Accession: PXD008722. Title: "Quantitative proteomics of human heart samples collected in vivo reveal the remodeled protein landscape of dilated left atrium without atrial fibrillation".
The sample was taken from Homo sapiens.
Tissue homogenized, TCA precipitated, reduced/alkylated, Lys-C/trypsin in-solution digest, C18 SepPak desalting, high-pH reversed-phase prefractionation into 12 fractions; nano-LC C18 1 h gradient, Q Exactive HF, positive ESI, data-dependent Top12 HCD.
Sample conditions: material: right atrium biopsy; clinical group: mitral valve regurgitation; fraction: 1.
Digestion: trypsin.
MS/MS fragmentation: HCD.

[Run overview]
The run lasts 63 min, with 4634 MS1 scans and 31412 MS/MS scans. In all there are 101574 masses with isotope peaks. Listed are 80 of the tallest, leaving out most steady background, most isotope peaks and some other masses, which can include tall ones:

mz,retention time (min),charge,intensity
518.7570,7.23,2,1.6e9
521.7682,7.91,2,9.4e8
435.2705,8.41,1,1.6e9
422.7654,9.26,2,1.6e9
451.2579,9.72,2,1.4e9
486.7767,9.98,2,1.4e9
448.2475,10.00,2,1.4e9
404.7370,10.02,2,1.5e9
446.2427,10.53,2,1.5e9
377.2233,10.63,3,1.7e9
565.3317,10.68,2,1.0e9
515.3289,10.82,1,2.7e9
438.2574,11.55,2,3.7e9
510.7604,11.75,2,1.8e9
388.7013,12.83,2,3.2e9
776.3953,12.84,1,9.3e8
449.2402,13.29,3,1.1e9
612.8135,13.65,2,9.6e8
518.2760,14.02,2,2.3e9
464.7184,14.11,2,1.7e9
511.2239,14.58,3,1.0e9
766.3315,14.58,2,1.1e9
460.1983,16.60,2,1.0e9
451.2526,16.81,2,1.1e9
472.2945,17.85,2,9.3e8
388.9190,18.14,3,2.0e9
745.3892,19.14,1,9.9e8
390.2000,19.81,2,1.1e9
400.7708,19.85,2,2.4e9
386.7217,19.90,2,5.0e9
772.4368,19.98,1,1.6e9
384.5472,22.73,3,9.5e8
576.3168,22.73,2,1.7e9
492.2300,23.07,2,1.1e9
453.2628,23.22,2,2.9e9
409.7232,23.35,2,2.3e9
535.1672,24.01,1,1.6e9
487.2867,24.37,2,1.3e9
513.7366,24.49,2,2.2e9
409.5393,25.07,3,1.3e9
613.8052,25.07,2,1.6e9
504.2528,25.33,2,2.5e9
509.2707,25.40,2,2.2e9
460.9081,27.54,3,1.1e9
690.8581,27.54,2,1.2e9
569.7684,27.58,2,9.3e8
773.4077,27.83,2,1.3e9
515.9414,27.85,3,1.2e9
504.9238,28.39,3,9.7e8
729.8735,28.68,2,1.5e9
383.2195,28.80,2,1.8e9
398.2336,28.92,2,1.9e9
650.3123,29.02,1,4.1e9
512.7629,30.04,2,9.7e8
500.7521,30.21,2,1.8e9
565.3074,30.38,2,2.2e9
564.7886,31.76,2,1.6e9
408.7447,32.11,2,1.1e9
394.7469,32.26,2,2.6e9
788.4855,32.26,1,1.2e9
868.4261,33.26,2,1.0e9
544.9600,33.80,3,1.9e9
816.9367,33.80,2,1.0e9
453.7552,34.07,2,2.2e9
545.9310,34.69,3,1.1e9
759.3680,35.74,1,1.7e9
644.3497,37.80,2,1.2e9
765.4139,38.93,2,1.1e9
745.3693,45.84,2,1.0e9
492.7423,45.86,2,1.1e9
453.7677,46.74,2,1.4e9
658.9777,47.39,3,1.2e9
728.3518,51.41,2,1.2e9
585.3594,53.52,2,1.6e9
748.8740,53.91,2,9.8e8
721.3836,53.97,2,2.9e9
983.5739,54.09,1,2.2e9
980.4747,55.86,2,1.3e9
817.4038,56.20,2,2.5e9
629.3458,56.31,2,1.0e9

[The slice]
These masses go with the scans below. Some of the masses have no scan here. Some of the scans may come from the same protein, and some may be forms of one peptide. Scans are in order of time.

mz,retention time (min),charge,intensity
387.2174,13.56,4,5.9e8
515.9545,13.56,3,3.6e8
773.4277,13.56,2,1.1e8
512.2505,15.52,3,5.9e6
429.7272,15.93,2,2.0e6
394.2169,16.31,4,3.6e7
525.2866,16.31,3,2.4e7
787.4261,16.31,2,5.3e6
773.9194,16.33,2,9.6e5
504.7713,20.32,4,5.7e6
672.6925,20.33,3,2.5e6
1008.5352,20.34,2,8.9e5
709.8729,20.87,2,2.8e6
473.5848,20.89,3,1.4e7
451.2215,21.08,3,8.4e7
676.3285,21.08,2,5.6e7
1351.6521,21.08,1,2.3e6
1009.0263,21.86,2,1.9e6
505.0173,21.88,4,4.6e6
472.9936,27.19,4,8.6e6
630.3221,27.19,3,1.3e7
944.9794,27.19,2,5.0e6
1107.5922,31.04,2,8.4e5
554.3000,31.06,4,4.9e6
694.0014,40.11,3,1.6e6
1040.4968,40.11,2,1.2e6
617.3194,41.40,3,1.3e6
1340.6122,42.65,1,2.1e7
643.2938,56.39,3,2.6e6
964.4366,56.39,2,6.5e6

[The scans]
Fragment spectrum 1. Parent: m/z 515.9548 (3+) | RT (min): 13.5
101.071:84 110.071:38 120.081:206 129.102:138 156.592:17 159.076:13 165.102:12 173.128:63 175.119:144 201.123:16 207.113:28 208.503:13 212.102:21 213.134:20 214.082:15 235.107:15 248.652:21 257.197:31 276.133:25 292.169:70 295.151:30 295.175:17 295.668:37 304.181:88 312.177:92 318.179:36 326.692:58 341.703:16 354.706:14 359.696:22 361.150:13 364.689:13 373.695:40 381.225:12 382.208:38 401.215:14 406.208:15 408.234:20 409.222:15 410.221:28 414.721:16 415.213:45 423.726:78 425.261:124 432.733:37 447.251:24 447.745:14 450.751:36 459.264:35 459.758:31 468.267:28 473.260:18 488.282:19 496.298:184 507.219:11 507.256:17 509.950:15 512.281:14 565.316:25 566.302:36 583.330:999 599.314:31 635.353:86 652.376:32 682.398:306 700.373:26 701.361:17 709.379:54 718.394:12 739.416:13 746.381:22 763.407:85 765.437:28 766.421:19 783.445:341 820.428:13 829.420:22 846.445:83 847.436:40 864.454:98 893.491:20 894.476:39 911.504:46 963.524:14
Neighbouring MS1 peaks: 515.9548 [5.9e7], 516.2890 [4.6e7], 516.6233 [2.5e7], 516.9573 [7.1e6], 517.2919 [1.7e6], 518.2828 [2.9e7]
Fragment assignments: 583.330 (y5); 783.445 (y7); 682.398 (y6); 120.081 (F immonium); 496.298 (y4); 175.119 (y1); 129.102 (b2^2+); 425.261 (y3); 864.454 (b8); 312.177 (y2); 635.353 (b6); 763.407 (b7); 101.071 (Q immonium); 846.445 (b8-H2O); 423.726 (b8-H2O^2+); 292.169 (y5^2+); 173.128 (int. TV-CO); 709.379 (y13^2+); 911.504 (y8); 373.695 (b7-NH3^2+); 847.436 (b8-NH3); 894.476 (y8-NH3); 110.071 (H immonium); 382.208 (b7^2+); 432.733 (b8^2+); 566.302 (y5-NH3); 318.179 (b6^2+); 257.197 (b2); 295.151 (y2-NH3); 207.113 (int. SF-CO); 765.437 (y7-H2O); 700.373 (y13-H2O^2+); 565.316 (y5-H2O); 276.133 (int. FQ); 447.251 (y8-H2O^2+); 746.381 (b7-NH3); 248.652 (y4^2+); 213.134 (y3^2+); 408.234 (y3-NH3); 893.491 (y8-H2O); 766.421 (y7-NH3); 488.282 (b5); 473.260 (b9-H2O^2+); 156.592 (y2^2+); 341.703 (y6^2+); 201.123 (int. TV); 235.107 (int. SF); 509.950 (parent-H2O^3+); 963.524 (b9); 447.745 (y8-NH3^2+); 159.076 (int. SA)
Leading candidate: KKGSSFQTVSALHR (prob. 99%)
From: Myosin-6 (MYH6, P13533) (or a close relative)

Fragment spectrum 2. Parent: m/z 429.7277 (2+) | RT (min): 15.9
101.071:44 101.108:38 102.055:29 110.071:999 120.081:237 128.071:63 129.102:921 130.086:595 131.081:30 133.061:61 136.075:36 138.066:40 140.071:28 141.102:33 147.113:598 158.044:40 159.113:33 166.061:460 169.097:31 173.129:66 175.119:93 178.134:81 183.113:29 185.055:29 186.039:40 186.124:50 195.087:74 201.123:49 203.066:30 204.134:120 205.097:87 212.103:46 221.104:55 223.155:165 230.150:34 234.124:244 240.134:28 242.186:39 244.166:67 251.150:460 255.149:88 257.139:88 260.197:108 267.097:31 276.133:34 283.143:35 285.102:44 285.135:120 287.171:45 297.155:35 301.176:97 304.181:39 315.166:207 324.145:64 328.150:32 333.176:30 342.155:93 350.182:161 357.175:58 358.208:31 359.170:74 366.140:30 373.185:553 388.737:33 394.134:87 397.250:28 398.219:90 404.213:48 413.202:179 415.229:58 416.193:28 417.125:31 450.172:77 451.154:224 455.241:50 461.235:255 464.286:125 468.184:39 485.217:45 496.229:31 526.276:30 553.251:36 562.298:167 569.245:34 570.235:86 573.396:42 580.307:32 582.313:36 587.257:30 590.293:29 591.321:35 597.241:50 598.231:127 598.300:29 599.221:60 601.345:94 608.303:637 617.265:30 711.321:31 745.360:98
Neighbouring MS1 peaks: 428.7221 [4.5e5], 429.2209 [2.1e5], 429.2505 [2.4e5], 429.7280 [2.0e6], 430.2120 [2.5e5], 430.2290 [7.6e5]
Fragment assignments: 110.071 (H immonium); 129.102 (y1-H2O); 608.303 (y6); 147.113 (y1); 130.086 (y1-NH3); 373.185 (y7^2+); 251.150 (b2); 461.235 (y5); 120.081 (F immonium); 315.166 (y3-H2O); 223.155 (a2); 285.135 (int. HF); 204.134 (y2); 745.360 (y7); 342.155 (int. HFG); 398.219 (b3); 257.139 (int. HF-CO); 205.097 (int. FG); 186.124 (y2-H2O); 455.241 (b4); 404.213 (y4); 101.108 (K immonium); 276.133 (int. FGA); 333.176 (y3); 526.276 (b5); 590.293 (y6-H2O)
Leading candidate: IHFGAT[Formyl]GK (prob. 90%)
From: Myosin-6 (MYH6, P13533) (or a close relative)

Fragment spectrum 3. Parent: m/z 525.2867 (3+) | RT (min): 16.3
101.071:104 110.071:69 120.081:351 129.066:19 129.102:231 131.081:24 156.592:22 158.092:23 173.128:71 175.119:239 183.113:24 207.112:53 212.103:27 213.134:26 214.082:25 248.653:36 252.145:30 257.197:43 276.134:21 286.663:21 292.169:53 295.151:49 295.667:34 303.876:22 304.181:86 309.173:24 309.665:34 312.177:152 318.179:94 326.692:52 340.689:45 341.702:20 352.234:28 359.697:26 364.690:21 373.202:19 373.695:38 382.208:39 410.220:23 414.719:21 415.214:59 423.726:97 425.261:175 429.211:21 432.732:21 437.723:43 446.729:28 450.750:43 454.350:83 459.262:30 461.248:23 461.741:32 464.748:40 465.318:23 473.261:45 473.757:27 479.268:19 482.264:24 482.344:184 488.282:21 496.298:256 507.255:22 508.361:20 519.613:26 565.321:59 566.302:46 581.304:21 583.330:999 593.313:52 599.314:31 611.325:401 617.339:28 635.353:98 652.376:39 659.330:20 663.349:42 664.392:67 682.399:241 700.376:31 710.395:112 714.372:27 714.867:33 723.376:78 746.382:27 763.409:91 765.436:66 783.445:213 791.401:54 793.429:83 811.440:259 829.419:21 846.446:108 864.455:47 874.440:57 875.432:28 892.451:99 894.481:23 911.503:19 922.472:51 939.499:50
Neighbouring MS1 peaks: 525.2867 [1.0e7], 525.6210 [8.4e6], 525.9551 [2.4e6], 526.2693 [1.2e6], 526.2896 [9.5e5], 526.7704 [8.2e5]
Compared with scan 1, this peptide measures about 28.00 Da heavier. Recurring here: scan 1's y3, y3^2+, y4, y4^2+, y5, y5^2+, y6 and y6^2+. Shifted by that mass, divided by the ion's charge: that scan's b8 to 892.451, b8^2+ to 446.729, y7 to 811.440, y8 to 939.499, y13^2+ to 723.376.
Fragment assignments: 583.330 (y5); 120.081 (F immonium); 811.440 (y7); 496.298 (y4); 682.399 (y6); 175.119 (y1); 129.102 (b2^2+); 425.261 (y3); 312.177 (y2); 101.071 (Q immonium); 892.451 (b8); 635.353 (b6); 318.179 (b6^2+); 763.409 (b7); 793.429 (y7-H2O); 723.376 (y13^2+); 110.071 (H immonium); 664.392 (y6-H2O); 565.321 (y5-H2O); 874.440 (b8-H2O); 292.169 (y5^2+); 922.472 (y8-NH3); 939.499 (y8); 295.151 (y2-NH3); 864.455 (a8); 566.302 (y5-NH3); 257.197 (b2); 437.723 (b8-H2O^2+); 382.208 (b7^2+); 373.695 (b7-NH3^2+); 248.653 (y4^2+); 309.665 (b6-NH3^2+); 714.867 (y13-NH3^2+); 461.741 (y8-NH3^2+); 700.376 (b13^2+); 875.432 (b8-NH3); 617.339 (b6-H2O); 446.729 (b8^2+); 714.372 (y13-H2O^2+); 746.382 (b7-NH3); 519.613 (parent-NH3^3+); 213.134 (y3^2+); 309.173 (b6-H2O^2+); 158.092 (y1-NH3); 461.248 (y8-H2O^2+); 156.592 (y2^2+); 276.134 (int. FQ); 488.282 (b5); 341.702 (y6^2+); 659.330 (y12^2+); 479.268 (y4-NH3); 373.202 (b7-H2O^2+)
Leading candidate: KKGSSFQT[Formyl]VSALHR (prob. 90%)
From: Myosin-6 (MYH6, P13533) (or a close relative)

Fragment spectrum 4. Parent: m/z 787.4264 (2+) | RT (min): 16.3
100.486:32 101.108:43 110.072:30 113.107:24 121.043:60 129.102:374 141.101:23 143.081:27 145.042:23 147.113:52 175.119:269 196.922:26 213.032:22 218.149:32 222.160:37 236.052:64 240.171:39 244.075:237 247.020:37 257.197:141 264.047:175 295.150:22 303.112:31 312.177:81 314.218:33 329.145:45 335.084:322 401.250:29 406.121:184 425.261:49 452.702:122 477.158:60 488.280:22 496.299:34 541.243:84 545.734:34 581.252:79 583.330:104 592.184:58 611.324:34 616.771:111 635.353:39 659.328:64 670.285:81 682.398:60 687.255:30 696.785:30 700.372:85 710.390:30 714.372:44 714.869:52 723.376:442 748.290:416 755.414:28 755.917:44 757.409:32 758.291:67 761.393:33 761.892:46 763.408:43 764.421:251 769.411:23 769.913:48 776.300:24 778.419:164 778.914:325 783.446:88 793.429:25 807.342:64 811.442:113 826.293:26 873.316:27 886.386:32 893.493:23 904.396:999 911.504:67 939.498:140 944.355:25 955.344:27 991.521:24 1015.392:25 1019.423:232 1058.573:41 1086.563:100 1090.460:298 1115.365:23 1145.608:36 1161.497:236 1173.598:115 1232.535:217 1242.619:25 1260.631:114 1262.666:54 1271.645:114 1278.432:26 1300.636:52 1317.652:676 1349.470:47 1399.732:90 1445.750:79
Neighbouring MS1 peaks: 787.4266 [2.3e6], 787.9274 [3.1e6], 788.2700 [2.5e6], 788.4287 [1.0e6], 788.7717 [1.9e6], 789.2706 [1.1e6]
Same neutral mass as scan 3, in a different charge state and at about the same time. The peaks in common include that scan's y3, y4, y5, y6, y7, y8, y12^2+ and y13^2+.
Fragment assignments: 1317.652 (y12); 723.376 (y13^2+); 778.914 (parent-NH3^2+); 175.119 (y1); 778.419 (parent-H2O^2+); 257.197 (b2); 939.498 (y8); 1173.598 (y10); 1260.631 (y11); 811.442 (y7); 583.330 (y5); 1086.563 (y9); 1399.732 (b13); 700.372 (b13^2+); 312.177 (y2); 1445.750 (y13); 659.328 (y12^2+); 682.398 (y6); 1262.666 (b12); 1300.636 (y12-NH3); 714.869 (y13-NH3^2+); 425.261 (y3); 714.372 (y13-H2O^2+); 101.108 (a1); 763.408 (b7); 635.353 (b6); 240.171 (b2-NH3); 496.299 (y4); 314.218 (b3); 110.072 (H immonium); 401.250 (b4); 793.429 (y7-H2O); 1242.619 (y11-H2O); 991.521 (b9); 295.150 (y2-NH3); 488.280 (b5)
Leading candidate: KKGSSFQT[Formyl]VSALHR (prob. 85%); else something else (prob. 15%)
From: Myosin-6 (MYH6, P13533) (or a close relative)

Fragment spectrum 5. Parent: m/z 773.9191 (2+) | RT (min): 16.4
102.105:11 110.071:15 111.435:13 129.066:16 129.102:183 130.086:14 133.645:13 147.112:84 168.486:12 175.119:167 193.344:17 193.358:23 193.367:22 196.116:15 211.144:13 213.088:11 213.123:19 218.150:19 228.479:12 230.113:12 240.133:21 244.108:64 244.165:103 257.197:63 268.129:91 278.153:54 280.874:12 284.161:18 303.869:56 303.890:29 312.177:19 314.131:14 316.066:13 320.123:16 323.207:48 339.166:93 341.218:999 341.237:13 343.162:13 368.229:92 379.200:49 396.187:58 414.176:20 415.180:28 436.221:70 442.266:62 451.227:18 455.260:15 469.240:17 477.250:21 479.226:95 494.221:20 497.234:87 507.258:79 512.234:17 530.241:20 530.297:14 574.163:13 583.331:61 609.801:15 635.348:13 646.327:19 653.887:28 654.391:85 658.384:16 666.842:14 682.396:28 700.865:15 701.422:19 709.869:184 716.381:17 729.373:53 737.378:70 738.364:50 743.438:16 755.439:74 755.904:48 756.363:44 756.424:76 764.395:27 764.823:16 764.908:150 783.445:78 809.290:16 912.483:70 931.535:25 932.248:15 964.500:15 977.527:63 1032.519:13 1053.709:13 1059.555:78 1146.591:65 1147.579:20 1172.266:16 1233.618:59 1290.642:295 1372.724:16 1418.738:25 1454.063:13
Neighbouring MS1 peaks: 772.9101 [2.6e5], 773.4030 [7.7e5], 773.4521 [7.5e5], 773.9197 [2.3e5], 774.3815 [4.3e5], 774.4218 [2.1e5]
Against scan 1, this peptide measures about 0.98 Da heavier. Recurring here: that scan's b2, b6, y1, y2, y5, y6 and y7. Shifted by that mass, divided by the ion's charge: scan 1's b7 to 764.395, b9 to 964.500, y8 to 912.483, y13^2+ to 709.869.
Fragment assignments: 1290.642 (y12); 709.869 (y13^2+); 175.119 (y1); 764.908 (parent-H2O^2+); 783.445 (y7); 1059.555 (y9); 912.483 (y8); 1146.591 (y10); 257.197 (b2); 583.331 (y5); 1233.618 (y11); 682.396 (y6); 764.395 (b7); 1418.738 (y13); 312.177 (y2); 1372.724 (b13); 110.071 (H immonium); 964.500 (b9); 700.865 (y13-H2O^2+); 635.348 (b6)
Leading candidate: KKGSSFQ[Deamidated]TVSALHR (prob. 99%)
From: Myosin-6 (MYH6, P13533) (or a close relative)

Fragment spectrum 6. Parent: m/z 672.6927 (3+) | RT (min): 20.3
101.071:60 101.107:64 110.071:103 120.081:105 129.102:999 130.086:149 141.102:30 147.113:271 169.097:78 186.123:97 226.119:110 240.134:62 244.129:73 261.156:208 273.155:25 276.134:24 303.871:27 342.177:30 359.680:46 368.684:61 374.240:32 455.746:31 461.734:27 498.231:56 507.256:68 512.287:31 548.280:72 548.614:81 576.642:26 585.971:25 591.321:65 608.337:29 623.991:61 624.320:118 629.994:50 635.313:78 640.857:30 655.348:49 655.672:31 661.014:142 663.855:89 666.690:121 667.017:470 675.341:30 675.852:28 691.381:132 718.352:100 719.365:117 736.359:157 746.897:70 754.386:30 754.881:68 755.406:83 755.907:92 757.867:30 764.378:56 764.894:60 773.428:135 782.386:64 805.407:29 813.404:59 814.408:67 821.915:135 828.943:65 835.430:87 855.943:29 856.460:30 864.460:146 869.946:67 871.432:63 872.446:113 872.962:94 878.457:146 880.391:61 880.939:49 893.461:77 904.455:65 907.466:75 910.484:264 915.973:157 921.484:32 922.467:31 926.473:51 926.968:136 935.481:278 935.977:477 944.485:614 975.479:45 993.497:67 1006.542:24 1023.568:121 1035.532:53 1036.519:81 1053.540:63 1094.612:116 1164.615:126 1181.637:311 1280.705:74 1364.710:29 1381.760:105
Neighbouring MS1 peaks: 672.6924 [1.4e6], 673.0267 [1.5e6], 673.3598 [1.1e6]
Fragment assignments: 129.102 (y1-H2O); 944.485 (y17^2+); 935.977 (y17-NH3^2+); 667.017 (parent-NH3^3+); 1181.637 (y10); 935.481 (b17^2+); 147.113 (y1); 910.484 (y7); 261.156 (y2); 736.359 (b7); 915.973 (y16^2+); 130.086 (y1-NH3); 878.457 (b16^2+); 926.968 (b17-NH3^2+); 821.915 (b15^2+); 773.428 (y6); 691.381 (y12^2+); 1164.615 (y10-NH3); 666.690 (parent-H2O^3+); 1023.568 (y8); 1094.612 (y9); 1381.760 (y12); 120.081 (F immonium); 110.071 (H immonium); 718.352 (b7-H2O); 186.123 (b2); 755.907 (y13^2+ M+1); 835.430 (b8); 755.406 (y13^2+); 169.097 (b2-NH3); 635.313 (b6); 893.461 (y7-NH3); 907.466 (y16-NH3^2+); 1280.705 (y11); 244.129 (y2-NH3); 746.897 (y13-NH3^2+); 507.256 (b5); 869.946 (b16-NH3^2+); 993.497 (b10); 904.455 (b9-H2O); 591.321 (y10^2+); 828.943 (y14^2+); 101.107 (a1); 368.684 (b7^2+); 764.894 (b14^2+); 101.071 (Q immonium); 813.404 (b15-NH3^2+); 926.473 (b17-H2O^2+); 629.994 (y17^3+); 359.680 (b7-H2O^2+); 975.479 (b10-H2O); 374.240 (y3); 512.287 (y8^2+); 455.746 (y7^2+); 922.467 (b9); 342.177 (b4-H2O); 640.857 (y11^2+); 461.734 (b9^2+); 273.155 (b3); 276.134 (int. FQ); 1006.542 (y8-NH3)
Leading candidate: KGSSFQTVSALHRENLNK (prob. 99%)
From: Myosin-6 (MYH6, P13533) (or a close relative)

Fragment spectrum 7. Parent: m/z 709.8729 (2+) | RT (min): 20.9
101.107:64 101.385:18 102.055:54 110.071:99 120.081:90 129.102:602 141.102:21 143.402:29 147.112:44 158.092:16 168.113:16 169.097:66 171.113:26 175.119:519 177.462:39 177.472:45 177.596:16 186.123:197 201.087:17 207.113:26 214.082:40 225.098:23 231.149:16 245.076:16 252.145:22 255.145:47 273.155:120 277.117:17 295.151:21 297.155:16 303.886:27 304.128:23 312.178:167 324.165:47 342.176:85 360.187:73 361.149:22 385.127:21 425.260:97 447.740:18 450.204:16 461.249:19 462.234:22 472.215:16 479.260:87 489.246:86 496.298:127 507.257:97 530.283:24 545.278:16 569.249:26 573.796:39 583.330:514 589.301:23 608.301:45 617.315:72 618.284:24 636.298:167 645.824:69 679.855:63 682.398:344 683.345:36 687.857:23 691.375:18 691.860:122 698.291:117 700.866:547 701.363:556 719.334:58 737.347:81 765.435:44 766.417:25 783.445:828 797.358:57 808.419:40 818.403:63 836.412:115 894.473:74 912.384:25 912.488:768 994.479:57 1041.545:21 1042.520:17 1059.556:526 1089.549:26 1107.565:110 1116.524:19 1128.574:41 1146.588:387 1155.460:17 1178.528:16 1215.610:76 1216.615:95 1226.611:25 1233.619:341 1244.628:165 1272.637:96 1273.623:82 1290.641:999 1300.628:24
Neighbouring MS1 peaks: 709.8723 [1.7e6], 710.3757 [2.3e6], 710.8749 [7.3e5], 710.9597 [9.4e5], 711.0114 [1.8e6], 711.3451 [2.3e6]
Relative to scan 5, the neutral mass is about 128.09 Da lighter. The peaks in common include that scan's y5, y6, y7, y8, y9, y10, y11 and y12. Shifted by that mass, divided by the ion's charge: that scan's b6 to 507.257 (b5 here), b7 to 636.298 (b6 here), b9 to 836.412 (b8 here), b13 to 1244.628 (b12 here), y13^2+ to 645.824 (y12^2+ here).
Fragment assignments: 1290.641 (y12); 783.445 (y7); 912.488 (y8); 701.363 (parent-NH3^2+); 700.866 (parent-H2O^2+); 1059.556 (y9); 175.119 (y1); 583.330 (y5); 1146.588 (y10); 682.398 (y6); 1233.619 (y11); 186.123 (b2); 312.178 (y2); 636.298 (b6); 1244.628 (b12); 496.298 (y4); 273.155 (b3); 836.412 (b8); 1107.565 (b11); 110.071 (H immonium); 425.260 (y3); 507.257 (b5); 1272.637 (y12-H2O); 1216.615 (y11-H2O M+1); 120.081 (F immonium); 479.260 (a5); 489.246 (b5-H2O); 342.176 (b4-H2O); 1273.623 (y12-NH3); 737.347 (b7); 1215.610 (y11-H2O); 894.473 (y8-H2O); 360.187 (b4); 617.315 (y11^2+); 645.824 (y12^2+); 169.097 (b2-NH3); 101.107 (a1); 818.403 (b8-H2O); 719.334 (b7-H2O); 994.479 (b10); 255.145 (b3-H2O); 608.301 (a6); 765.435 (y7-H2O); 1128.574 (y10-H2O); 808.419 (a8); 573.796 (y10^2+); 1089.549 (b11-H2O); 766.417 (y7-NH3); 1226.611 (b12-H2O); 618.284 (b6-H2O); 530.283 (y9^2+); 295.151 (y2-NH3); 1041.545 (y9-H2O); 447.740 (y8-H2O^2+); 1042.520 (y9-NH3); 277.117 (int. FQ[Deamidated]); 168.113 (b2-H2O); 158.092 (y1-NH3); 545.278 (b11-H2O^2+)
Leading candidate: KGSSFQ[Deamidated]TVSALHR (prob. 99%)
From: Myosin-6 (MYH6, P13533) (or a close relative)

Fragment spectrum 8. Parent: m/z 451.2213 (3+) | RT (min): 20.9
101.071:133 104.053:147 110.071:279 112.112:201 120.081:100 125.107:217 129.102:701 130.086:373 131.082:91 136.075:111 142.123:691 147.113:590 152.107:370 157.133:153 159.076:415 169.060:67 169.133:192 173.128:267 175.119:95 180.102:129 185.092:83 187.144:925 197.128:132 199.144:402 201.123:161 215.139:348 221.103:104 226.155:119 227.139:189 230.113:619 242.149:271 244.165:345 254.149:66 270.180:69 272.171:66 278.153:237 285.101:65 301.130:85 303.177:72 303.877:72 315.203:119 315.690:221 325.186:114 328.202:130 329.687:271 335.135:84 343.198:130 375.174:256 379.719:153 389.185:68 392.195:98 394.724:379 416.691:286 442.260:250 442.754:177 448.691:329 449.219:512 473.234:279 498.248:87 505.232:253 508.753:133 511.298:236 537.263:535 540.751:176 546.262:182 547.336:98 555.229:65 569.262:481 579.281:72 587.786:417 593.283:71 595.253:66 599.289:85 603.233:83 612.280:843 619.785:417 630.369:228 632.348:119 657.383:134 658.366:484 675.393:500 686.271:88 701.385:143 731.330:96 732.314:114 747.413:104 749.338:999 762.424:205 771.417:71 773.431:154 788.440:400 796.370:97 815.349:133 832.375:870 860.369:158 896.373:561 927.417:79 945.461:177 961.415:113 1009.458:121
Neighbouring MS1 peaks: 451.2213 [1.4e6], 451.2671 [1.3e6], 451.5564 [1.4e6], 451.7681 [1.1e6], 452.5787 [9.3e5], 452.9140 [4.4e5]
Fragment assignments: 749.338 (y6); 187.144 (a2); 832.375 (y7-CH4SO); 612.280 (y5); 129.102 (y1-H2O); 230.113 (int. TGA); 147.113 (y1); 896.373 (y7); 537.263 (y10-CH4SO^2+); 449.219 (y4); 569.262 (y10^2+); 587.786 (y11-CH4SO^2+); 619.785 (y11^2+); 130.086 (y1-NH3); 215.139 (b2); 244.165 (a3); 448.691 (y7^2+); 416.691 (y7-CH4SO^2+); 473.234 (y8-CH4SO^2+); 110.071 (H immonium); 242.149 (int. GAI); 375.174 (y6^2+); 505.232 (y8^2+); 278.153 (y2); 945.461 (y8-CH4SO); 540.751 (y9^2+); 104.053 (M immonium); 508.753 (y9-CH4SO^2+); 197.128 (b2-H2O); 343.198 (b4); 1009.458 (y8); 315.203 (a4); 325.186 (b4-H2O); 732.314 (y6-NH3); 136.075 (Y immonium); 392.195 (y3); 335.135 (int. YGN); 389.185 (int. GAIM[Oxidation]); 254.149 (b3-H2O); 595.253 (y5-NH3)
Leading candidate: LTGAIM[Oxidation]HYGNMK (prob. 99%)
From: Myosin-6 (MYH6, P13533)

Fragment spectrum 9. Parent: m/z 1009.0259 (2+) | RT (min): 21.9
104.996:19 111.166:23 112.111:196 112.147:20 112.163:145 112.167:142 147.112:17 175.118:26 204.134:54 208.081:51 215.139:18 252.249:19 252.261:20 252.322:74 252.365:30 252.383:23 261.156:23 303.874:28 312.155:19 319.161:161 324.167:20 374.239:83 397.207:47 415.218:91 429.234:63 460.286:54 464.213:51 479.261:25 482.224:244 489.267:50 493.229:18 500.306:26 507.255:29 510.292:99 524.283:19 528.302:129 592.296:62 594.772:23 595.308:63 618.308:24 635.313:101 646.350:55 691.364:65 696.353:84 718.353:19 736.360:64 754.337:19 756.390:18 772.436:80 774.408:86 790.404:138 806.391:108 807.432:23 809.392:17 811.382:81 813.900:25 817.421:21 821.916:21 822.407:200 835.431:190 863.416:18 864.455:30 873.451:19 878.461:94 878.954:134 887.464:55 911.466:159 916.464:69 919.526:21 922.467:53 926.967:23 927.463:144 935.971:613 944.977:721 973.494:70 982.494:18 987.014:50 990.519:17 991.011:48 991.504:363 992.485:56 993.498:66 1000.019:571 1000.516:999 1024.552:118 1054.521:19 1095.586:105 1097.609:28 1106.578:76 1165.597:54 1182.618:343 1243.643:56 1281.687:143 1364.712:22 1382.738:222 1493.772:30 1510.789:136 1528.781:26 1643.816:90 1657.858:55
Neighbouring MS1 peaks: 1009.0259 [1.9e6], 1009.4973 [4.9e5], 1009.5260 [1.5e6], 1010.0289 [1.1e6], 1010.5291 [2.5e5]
Relative to scan 6, the neutral mass is about 0.98 Da heavier. Shared peaks include that scan's b6, b7, b8, b9, b10, y1, y2 and y3. Moved by the same mass, divided by the ion's charge: scan 6's b15^2+ to 822.407, b16^2+ to 878.954, b17^2+ to 935.971, y6 to 774.408, y7 to 911.466.
Fragment assignments: 1000.516 (parent-NH3^2+); 944.977 (y17^2+); 935.971 (b17^2+); 1000.019 (parent-H2O^2+); 1182.618 (y10); 1382.738 (y12); 822.407 (b15^2+); 835.431 (b8); 911.466 (y7); 927.463 (b17-NH3^2+); 1281.687 (y11); 1510.789 (y13); 878.954 (b16^2+); 1024.552 (y8); 1095.586 (y9); 635.313 (b6); 1643.816 (b15); 774.408 (y6); 374.239 (y3); 1106.578 (b11); 916.464 (y16^2+); 993.498 (b10); 691.364 (b13-H2O^2+); 736.360 (b7); 1243.643 (b12); 1657.858 (y14); 1165.597 (y10-NH3); 922.467 (b9); 464.213 (int. SFQT); 489.267 (y4); 1493.772 (y13-NH3); 507.255 (b5); 1528.781 (b14); 479.261 (a5); 813.900 (b15-NH3^2+); 618.308 (y5); 807.432 (a8); 261.156 (y2); 926.967 (b17-H2O^2+); 1364.712 (y12-H2O); 817.421 (b8-H2O); 718.353 (b7-H2O); 147.112 (y1)
Leading candidate: KGSSFQTVSALHREN[Deamidated]LNK (prob. 99%)
From: Myosin-6 (MYH6, P13533) (or a close relative)

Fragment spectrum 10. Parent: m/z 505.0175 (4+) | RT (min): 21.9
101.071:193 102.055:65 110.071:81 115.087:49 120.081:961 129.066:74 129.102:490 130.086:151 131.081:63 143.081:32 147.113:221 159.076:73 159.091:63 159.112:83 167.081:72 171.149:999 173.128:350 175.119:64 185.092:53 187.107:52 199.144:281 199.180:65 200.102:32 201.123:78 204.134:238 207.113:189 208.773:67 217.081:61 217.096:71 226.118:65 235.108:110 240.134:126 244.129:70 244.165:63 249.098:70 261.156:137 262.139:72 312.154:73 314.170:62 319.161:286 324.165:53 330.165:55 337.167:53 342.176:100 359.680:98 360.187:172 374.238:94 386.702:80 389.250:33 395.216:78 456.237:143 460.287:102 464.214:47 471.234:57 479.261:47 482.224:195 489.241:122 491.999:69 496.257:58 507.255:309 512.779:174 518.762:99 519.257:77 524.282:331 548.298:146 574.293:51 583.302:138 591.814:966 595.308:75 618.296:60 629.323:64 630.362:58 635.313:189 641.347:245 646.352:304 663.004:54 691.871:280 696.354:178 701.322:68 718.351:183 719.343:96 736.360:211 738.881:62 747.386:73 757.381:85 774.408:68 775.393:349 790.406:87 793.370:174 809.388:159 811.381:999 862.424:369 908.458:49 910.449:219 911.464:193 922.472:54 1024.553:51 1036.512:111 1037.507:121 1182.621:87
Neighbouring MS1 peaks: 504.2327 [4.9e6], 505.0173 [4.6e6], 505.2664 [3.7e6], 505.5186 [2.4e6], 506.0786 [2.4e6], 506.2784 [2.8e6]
The same neutral mass as scan 9, at another charge and at about the same time. The peaks in common include that scan's b7, y1, y2, y3, y6, y7, y8 and y10.
Fragment assignments: 591.814 (y10^2+); 120.081 (F immonium); 129.102 (y1-H2O); 507.255 (b5); 691.871 (y12^2+); 641.347 (y11^2+); 147.113 (y1); 736.360 (b7); 101.071 (Q immonium); 911.464 (y7); 635.313 (b6); 718.351 (b7-H2O); 512.779 (y8^2+); 360.187 (b4); 130.086 (y1-NH3); 548.298 (y9^2+); 456.237 (y7^2+); 583.302 (y10-NH3^2+); 261.156 (y2); 489.241 (b5-H2O); 342.176 (b4-H2O); 359.680 (b7-H2O^2+); 374.238 (y3); 1182.621 (y10); 757.381 (y6-NH3); 110.071 (H immonium); 747.386 (y13-NH3^2+); 244.129 (y2-NH3); 774.408 (y6); 102.055 (E immonium); 131.081 (y2^2+); 1024.553 (y8); 464.214 (int. SFQT); 479.261 (a5)
Leading candidate: KGSSFQTVSALHREN[Deamidated]LNK (prob. 90%)
From: Myosin-6 (MYH6, P13533) (or a close relative)

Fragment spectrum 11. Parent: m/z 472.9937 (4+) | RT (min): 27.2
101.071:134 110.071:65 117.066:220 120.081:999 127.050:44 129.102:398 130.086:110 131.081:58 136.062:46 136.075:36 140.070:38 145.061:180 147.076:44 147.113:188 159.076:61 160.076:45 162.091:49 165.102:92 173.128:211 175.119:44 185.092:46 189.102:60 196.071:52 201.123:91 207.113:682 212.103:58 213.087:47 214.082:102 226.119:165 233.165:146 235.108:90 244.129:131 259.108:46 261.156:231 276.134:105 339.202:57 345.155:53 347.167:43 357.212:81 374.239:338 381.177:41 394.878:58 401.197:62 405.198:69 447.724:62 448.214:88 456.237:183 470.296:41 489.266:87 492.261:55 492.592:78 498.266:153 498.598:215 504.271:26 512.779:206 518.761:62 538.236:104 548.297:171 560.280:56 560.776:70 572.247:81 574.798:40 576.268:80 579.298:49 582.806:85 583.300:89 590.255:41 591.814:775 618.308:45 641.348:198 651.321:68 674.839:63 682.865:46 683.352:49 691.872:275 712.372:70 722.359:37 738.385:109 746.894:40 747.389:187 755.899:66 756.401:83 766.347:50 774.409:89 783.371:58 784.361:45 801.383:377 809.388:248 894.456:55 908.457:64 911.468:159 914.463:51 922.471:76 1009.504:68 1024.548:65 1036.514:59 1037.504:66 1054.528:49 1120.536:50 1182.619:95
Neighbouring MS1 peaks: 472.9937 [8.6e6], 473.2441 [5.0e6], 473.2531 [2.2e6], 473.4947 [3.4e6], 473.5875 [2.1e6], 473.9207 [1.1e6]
Against scan 9, the neutral mass is about 128.09 Da lighter. Recurring here: that scan's y2, y3, y4, y5, y6, y7, y8 and y10.
Fragment assignments: 120.081 (F immonium); 591.814 (y10^2+); 207.113 (int. SF-CO); 129.102 (y1-H2O); 374.239 (y3); 691.872 (y12^2+); 261.156 (y2); 117.066 (a2); 173.128 (int. TV-CO); 512.779 (y8^2+); 641.348 (y11^2+); 147.113 (y1); 747.389 (y13-NH3^2+); 456.237 (y7^2+); 145.061 (b2); 548.297 (y9^2+); 911.468 (y7); 101.071 (Q immonium); 244.129 (y2-NH3); 130.086 (y1-NH3); 276.134 (int. FQ); 538.236 (int. HREN[Deamidated]); 214.082 (b3-H2O); 1182.619 (y10); 201.123 (int. TV); 235.108 (int. SF); 774.409 (y6); 583.300 (y10-NH3^2+); 489.266 (y4); 582.806 (y10-H2O^2+); 756.401 (y6-H2O); 357.212 (y3-NH3); 755.899 (y13^2+); 1024.548 (y8); 110.071 (H immonium); 447.724 (y7-NH3^2+); 159.076 (int. SA); 131.081 (y2^2+); 394.878 (y10^3+); 683.352 (y12-NH3^2+); 682.865 (y12-H2O^2+); 618.308 (y5); 127.050 (b2-H2O); 590.255 (b6-H2O); 746.894 (y13-H2O^2+); 504.271 (y13^3+)
Leading candidate: GSSFQTVSALHREN[Deamidated]LNK (prob. 99%)
From: Myosin-6 (MYH6, P13533) (or a close relative)

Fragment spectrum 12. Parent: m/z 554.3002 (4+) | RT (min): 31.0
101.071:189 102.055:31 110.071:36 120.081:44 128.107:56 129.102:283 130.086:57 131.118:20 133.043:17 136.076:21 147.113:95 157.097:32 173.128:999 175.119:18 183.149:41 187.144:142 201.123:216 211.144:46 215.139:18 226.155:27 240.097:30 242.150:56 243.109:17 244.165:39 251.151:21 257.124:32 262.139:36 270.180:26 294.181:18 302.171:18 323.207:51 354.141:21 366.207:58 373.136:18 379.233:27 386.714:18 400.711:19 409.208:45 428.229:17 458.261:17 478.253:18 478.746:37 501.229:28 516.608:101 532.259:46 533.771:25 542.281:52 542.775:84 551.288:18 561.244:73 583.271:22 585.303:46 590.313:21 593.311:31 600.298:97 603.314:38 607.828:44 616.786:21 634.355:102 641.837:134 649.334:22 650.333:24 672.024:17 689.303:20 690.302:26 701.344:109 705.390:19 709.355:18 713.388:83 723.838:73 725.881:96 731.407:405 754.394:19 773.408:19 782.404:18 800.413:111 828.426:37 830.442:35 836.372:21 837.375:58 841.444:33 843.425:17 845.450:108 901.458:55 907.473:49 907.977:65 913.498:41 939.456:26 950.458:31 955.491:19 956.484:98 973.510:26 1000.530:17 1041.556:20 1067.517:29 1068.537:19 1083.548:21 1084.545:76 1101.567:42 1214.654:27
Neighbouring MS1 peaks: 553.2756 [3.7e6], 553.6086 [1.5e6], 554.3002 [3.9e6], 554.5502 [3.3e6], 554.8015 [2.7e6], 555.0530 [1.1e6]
Fragment assignments: 173.128 (a2); 731.407 (y6); 129.102 (y1-H2O); 201.123 (b2); 101.071 (Q immonium); 845.450 (y7); 634.355 (y5); 956.484 (y8-NH3); 147.113 (y1); 542.775 (y9-NH3^2+); 1084.545 (y9-NH3); 907.977 (y15^2+ M+1); 366.207 (y6^2+); 130.086 (y1-NH3); 242.150 (int. LQ); 901.458 (b8); 542.281 (y9-H2O^2+); 323.207 (int. PPK); 907.473 (y15^2+); 585.303 (int. PPKFD); 409.208 (y3); 607.828 (y10^2+); 120.081 (F immonium); 1101.567 (y9); 478.746 (y8-NH3^2+); 828.426 (y7-NH3); 262.139 (y2); 830.442 (b15-H2O^2+); 257.124 (int. QQ); 102.055 (E immonium); 501.229 (int. KEDQ); 226.155 (int. PK); 1214.654 (y10); 973.510 (y8); 1083.548 (y9-H2O); 773.408 (b7); 955.491 (y8-H2O); 302.171 (b3); 551.288 (y9^2+); 373.136 (int. EDQ); 478.253 (y8-H2O^2+); 782.404 (b14-NH3^2+); 243.109 (int. QN); 458.261 (int. TVKE); 672.024 (y17^3+); 843.425 (y14^2+); 1000.530 (b9)
Leading candidate: TVTVKEDQVLQQNPPKFDK (prob. 99%)
From: Myosin-6 (MYH6, P13533)

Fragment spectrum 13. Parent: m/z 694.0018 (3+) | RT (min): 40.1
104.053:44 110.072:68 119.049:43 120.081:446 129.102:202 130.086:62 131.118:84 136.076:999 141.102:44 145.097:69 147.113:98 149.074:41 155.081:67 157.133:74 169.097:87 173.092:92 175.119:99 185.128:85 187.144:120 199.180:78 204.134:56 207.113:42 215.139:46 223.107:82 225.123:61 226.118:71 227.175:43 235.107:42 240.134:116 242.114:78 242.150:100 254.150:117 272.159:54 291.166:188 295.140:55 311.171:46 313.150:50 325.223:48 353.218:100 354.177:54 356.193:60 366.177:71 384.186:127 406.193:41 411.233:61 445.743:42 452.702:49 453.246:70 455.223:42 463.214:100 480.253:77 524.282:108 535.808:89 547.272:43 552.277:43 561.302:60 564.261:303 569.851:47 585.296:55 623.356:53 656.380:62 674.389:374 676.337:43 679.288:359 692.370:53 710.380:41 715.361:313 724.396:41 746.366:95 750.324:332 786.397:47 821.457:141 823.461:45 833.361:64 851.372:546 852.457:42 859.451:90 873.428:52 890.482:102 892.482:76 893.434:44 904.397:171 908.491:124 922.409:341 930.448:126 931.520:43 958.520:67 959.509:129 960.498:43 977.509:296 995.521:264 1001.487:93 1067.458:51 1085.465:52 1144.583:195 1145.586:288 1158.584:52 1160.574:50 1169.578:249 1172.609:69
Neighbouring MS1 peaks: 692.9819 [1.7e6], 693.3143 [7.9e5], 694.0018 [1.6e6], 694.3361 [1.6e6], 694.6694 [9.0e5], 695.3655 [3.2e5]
Fragment assignments: 136.076 (Y immonium); 851.372 (y9); 120.081 (F immonium); 674.389 (b6); 679.288 (y7); 922.409 (y10); 750.324 (y8); 564.261 (y6); 977.509 (b9-H2O); 995.521 (b9); 129.102 (y1-H2O); 291.166 (y3); 904.397 (y10-H2O); 821.457 (b7); 908.491 (b8); 187.144 (int. TL-CO); 890.482 (b8-H2O); 463.214 (y5); 147.113 (y1); 173.092 (int. AT); 223.107 (y5-H2O^2+); 145.097 (int. AT-CO); 155.081 (int. AT-H2O); 833.361 (y9-H2O); 656.380 (b6-H2O); 130.086 (y1-NH3); 411.233 (b7^2+); 561.302 (b5); 204.134 (y2); 1085.465 (y11); 1158.584 (b10); 1067.458 (y11-H2O); 452.702 (y10-H2O^2+); 325.223 (b3-CH4SO); 215.139 (int. TL); 104.053 (M immonium); 931.520 (b9-CH4SO); 207.113 (int. FS-CO); 445.743 (b8-H2O^2+); 235.107 (int. FS); 406.193 (y4)
Leading candidate: KLM[Oxidation]ATLFSSYATADTGDSGK (prob. 99%)
From: Myosin-6 (MYH6, P13533)

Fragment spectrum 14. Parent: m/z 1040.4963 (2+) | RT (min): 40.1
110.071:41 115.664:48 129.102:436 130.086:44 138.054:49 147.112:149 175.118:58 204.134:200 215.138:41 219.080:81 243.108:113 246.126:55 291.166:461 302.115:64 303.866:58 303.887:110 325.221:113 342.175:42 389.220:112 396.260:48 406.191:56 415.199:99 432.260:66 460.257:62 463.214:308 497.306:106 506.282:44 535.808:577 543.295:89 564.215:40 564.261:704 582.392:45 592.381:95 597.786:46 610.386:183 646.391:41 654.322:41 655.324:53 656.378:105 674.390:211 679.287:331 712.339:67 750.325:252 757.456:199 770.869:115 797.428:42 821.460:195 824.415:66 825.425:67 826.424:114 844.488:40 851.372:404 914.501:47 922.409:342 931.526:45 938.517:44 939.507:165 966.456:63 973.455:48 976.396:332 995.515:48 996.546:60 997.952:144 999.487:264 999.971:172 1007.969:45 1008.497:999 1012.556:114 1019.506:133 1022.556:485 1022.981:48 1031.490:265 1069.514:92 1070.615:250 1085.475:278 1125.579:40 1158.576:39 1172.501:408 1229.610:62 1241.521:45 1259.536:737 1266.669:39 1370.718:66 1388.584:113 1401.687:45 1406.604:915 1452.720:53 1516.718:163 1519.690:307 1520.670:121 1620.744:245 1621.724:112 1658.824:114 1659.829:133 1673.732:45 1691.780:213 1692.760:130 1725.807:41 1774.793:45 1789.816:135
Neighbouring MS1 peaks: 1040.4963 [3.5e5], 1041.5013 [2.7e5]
Same neutral mass as scan 13, in a different charge state and at about the same time. Recurring here: that scan's y4, y5, y6, y7, y8, y9, y10 and y11.
Fragment assignments: 1008.497 (parent-CH4SO^2+); 1406.604 (y14); 1259.536 (y13); 564.261 (y6); 291.166 (y3); 129.102 (y1-H2O); 1172.501 (y12); 851.372 (y9); 922.409 (y10); 679.287 (y7); 463.214 (y5); 1519.690 (y15); 1085.475 (y11); 1031.490 (parent-H2O^2+); 750.325 (y8); 1620.744 (y16); 1691.780 (y17); 674.390 (b6); 204.134 (y2); 757.456 (b7-CH4SO); 821.460 (b7); 610.386 (b6-CH4SO); 1516.718 (b14); 147.112 (y1); 1789.816 (b17); 325.221 (b3-CH4SO); 1388.584 (y14-H2O); 389.220 (b3); 497.306 (b5-CH4SO); 656.378 (b6-H2O); 543.295 (b5-H2O); 219.080 (int. M[Oxidation]A); 432.260 (a4); 460.257 (b4); 1229.610 (b11); 406.191 (y4); 396.260 (b4-CH4SO); 995.515 (b9); 931.526 (b9-CH4SO); 1401.687 (b13); 1241.521 (y13-H2O); 130.086 (y1-NH3); 646.391 (a6); 215.138 (int. TL); 844.488 (b8-CH4SO); 1266.669 (b12-CH4SO); 1158.576 (b10)
Leading candidate: KLM[Oxidation]ATLFSSYATADTGDSGK (prob. 99%)
From: Myosin-6 (MYH6, P13533)

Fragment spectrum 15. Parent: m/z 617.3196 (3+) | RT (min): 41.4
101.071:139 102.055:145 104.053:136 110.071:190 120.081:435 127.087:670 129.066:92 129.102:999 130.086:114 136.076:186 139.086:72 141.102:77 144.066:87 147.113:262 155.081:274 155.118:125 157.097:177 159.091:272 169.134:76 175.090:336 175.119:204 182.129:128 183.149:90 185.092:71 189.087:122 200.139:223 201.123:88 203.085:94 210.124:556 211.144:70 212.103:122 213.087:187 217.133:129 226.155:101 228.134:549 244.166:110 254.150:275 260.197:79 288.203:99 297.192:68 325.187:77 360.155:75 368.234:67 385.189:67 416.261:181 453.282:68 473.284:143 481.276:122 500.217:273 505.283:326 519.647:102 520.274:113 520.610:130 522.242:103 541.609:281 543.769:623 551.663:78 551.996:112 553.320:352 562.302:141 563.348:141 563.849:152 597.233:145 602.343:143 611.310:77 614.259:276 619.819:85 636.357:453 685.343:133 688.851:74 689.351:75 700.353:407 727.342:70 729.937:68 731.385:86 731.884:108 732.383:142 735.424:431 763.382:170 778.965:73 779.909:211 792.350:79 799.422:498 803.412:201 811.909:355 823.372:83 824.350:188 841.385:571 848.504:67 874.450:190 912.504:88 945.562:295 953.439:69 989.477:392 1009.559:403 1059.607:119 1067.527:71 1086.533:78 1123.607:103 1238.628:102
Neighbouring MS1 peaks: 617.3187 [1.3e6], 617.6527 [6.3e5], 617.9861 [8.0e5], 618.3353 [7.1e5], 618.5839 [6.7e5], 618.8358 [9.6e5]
Fragment assignments: 129.102 (a1); 127.087 (int. PG-CO); 841.385 (b8); 210.124 (b2-H2O); 228.134 (b2); 799.422 (y6); 636.357 (y5-CH4SO); 735.424 (y6-CH4SO); 700.353 (y5); 1009.559 (y8); 811.909 (y14^2+); 553.320 (y4); 505.283 (y8^2+); 945.562 (y8-CH4SO); 541.609 (y14^3+); 614.259 (int. PGVMDN); 254.150 (int. PGV); 155.081 (int. PG); 500.217 (int. PGVMD); 200.139 (a2); 779.909 (y14-CH4SO^2+); 175.119 (y1); 110.071 (H immonium); 416.261 (y3); 157.097 (b1); 763.382 (y13^2+); 473.284 (y8-CH4SO^2+); 732.383 (y13-CH4SO^2+ M+2); 562.302 (y9^2+); 101.071 (Q immonium); 104.053 (M immonium); 685.343 (y11^2+); 212.103 (int. NP); 481.276 (b5); 1059.607 (y9-CH4SO); 731.884 (y13-CH4SO^2+ M+1); 1123.607 (y9); 1238.628 (y10); 288.203 (y2); 183.149 (int. PL-CO); 912.504 (y7); 731.385 (y13-CH4SO^2+); 619.819 (y10^2+); 823.372 (b8-H2O); 325.187 (b3); 611.310 (parent-H2O^3+); 211.144 (int. PL); 727.342 (b7); 297.192 (a3); 453.282 (a5); 848.504 (y7-CH4SO); 385.189 (int. PGVM)
Leading candidate: [Formyl]-KAPGVMDNPLVM[Oxidation]HQLR (prob. 85%); else something else (prob. 15%)
From: Myosin-6 (MYH6, P13533)

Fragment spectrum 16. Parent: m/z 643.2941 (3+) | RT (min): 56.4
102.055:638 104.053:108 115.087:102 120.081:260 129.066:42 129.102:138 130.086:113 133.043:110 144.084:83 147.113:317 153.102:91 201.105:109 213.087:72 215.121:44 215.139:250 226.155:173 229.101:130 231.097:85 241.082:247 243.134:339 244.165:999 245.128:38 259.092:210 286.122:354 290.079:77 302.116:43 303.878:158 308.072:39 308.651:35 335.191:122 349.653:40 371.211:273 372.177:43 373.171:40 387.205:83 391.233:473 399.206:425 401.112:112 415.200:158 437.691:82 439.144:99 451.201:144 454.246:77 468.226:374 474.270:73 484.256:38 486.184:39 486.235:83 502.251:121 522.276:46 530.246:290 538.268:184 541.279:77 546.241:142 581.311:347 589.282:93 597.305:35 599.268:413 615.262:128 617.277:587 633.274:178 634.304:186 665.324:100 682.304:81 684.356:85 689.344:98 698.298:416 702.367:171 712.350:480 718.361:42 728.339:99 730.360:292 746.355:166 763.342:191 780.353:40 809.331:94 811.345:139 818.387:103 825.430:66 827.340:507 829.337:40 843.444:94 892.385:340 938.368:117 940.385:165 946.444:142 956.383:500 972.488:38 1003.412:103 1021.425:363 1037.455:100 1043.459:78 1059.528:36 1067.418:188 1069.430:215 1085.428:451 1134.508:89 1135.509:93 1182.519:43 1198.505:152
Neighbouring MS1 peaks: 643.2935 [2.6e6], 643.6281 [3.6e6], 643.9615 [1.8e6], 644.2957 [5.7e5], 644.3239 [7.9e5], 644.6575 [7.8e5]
Fragment assignments: 244.165 (y2); 102.055 (E immonium); 617.277 (b6); 827.340 (y6); 956.383 (y7); 712.350 (b7-H2O); 391.233 (y3); 1085.428 (y8); 399.206 (b4); 698.298 (y5); 599.268 (b6-H2O); 1021.425 (y8-CH4SO); 286.122 (b3); 892.385 (y7-CH4SO); 243.134 (int. LE); 147.113 (y1); 730.360 (b7); 530.246 (b5); 371.211 (a4); 120.081 (F immonium); 215.139 (int. LE-CO); 241.082 (int. EE-H2O); 259.092 (int. EE); 763.342 (y6-CH4SO); 1067.418 (y8-H2O); 634.304 (y5-CH4SO); 538.268 (y4); 226.155 (y2-H2O); 702.367 (a7); 1198.505 (y9); 129.102 (y1-H2O); 229.101 (b2); 502.251 (a5); 938.368 (y7-H2O); 130.086 (y1-NH3); 133.043 (C(cam) immonium); 201.105 (a2); 104.053 (M immonium); 809.331 (y6-H2O); 843.444 (b8); 589.282 (a6); 1135.509 (y9-CH4SO M+1); 1134.508 (y9-CH4SO); 231.097 (int. EE-CO); 290.079 (int. EC[Carbamidomethyl]); 474.270 (y4-CH4SO); 825.430 (b8-H2O); 372.177 (int. LEE); 349.653 (y5^2+); 308.072 (int. C[Carbamidomethyl]M[Oxidation]); 245.128 (int. FP); 972.488 (b9)
Leading candidate: PMGIMSILEEEC[Carbamidomethyl]M[Oxidation]FPK (prob. 99%)
From: Myosin-6 (MYH6, P13533) (or a close relative)

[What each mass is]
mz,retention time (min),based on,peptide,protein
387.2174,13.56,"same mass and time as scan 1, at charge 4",KKGSSFQTVSALHR,MYH6 (or a close relative)
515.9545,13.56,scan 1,KKGSSFQTVSALHR,MYH6 (or a close relative)
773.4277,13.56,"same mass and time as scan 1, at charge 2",KKGSSFQTVSALHR,MYH6 (or a close relative)
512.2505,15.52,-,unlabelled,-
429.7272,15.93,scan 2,IHFGAT[Formyl]GK,MYH6 (or a close relative)
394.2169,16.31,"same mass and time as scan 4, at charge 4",KKGSSFQT[Formyl]VSALHR,MYH6 (or a close relative)
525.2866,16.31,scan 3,KKGSSFQT[Formyl]VSALHR,MYH6 (or a close relative)
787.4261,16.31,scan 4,KKGSSFQT[Formyl]VSALHR,MYH6 (or a close relative)
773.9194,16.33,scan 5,KKGSSFQ[Deamidated]TVSALHR,MYH6 (or a close relative)
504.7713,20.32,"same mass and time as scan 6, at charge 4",KGSSFQTVSALHRENLNK,MYH6 (or a close relative)
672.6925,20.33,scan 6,KGSSFQTVSALHRENLNK,MYH6 (or a close relative)
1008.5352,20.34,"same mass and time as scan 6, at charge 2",KGSSFQTVSALHRENLNK,MYH6 (or a close relative)
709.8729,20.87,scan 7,KGSSFQ[Deamidated]TVSALHR,MYH6 (or a close relative)
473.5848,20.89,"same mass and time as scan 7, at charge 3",KGSSFQ[Deamidated]TVSALHR,MYH6 (or a close relative)
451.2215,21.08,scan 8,LTGAIM[Oxidation]HYGNMK,MYH6
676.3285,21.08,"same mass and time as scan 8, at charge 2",LTGAIM[Oxidation]HYGNMK,MYH6
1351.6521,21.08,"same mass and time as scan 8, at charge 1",LTGAIM[Oxidation]HYGNMK,MYH6
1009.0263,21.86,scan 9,KGSSFQTVSALHREN[Deamidated]LNK,MYH6 (or a close relative)
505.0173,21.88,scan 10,KGSSFQTVSALHREN[Deamidated]LNK,MYH6 (or a close relative)
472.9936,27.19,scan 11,GSSFQTVSALHREN[Deamidated]LNK,MYH6 (or a close relative)
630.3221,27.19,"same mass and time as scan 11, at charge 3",GSSFQTVSALHREN[Deamidated]LNK,MYH6 (or a close relative)
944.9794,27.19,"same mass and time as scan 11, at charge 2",GSSFQTVSALHREN[Deamidated]LNK,MYH6 (or a close relative)
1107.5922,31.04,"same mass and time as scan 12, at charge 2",TVTVKEDQVLQQNPPKFDK,MYH6
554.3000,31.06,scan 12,TVTVKEDQVLQQNPPKFDK,MYH6
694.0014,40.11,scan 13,KLM[Oxidation]ATLFSSYATADTGDSGK,MYH6
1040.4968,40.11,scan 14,KLM[Oxidation]ATLFSSYATADTGDSGK,MYH6
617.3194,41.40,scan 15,[Formyl]-KAPGVMDNPLVM[Oxidation]HQLR,MYH6
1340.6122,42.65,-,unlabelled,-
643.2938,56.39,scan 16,PMGIMSILEEEC[Carbamidomethyl]M[Oxidation]FPK,MYH6 (or a close relative)
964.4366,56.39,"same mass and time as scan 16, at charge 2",PMGIMSILEEEC[Carbamidomethyl]M[Oxidation]FPK,MYH6 (or a close relative)

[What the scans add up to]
- Scans 1, 2, 3, 4, 5, 6, 7, 8, 9, 10, 11, 12, 13, 14, 15 and 16: 10 peptides of Myosin-6 (MYH6, P13533). These scans cover residues 68-86, 251-258, 353-364, 528-543, 616-635, 641-659 and 681-696 of its 1939 residues. 6 of the peptides could also come from a close relative.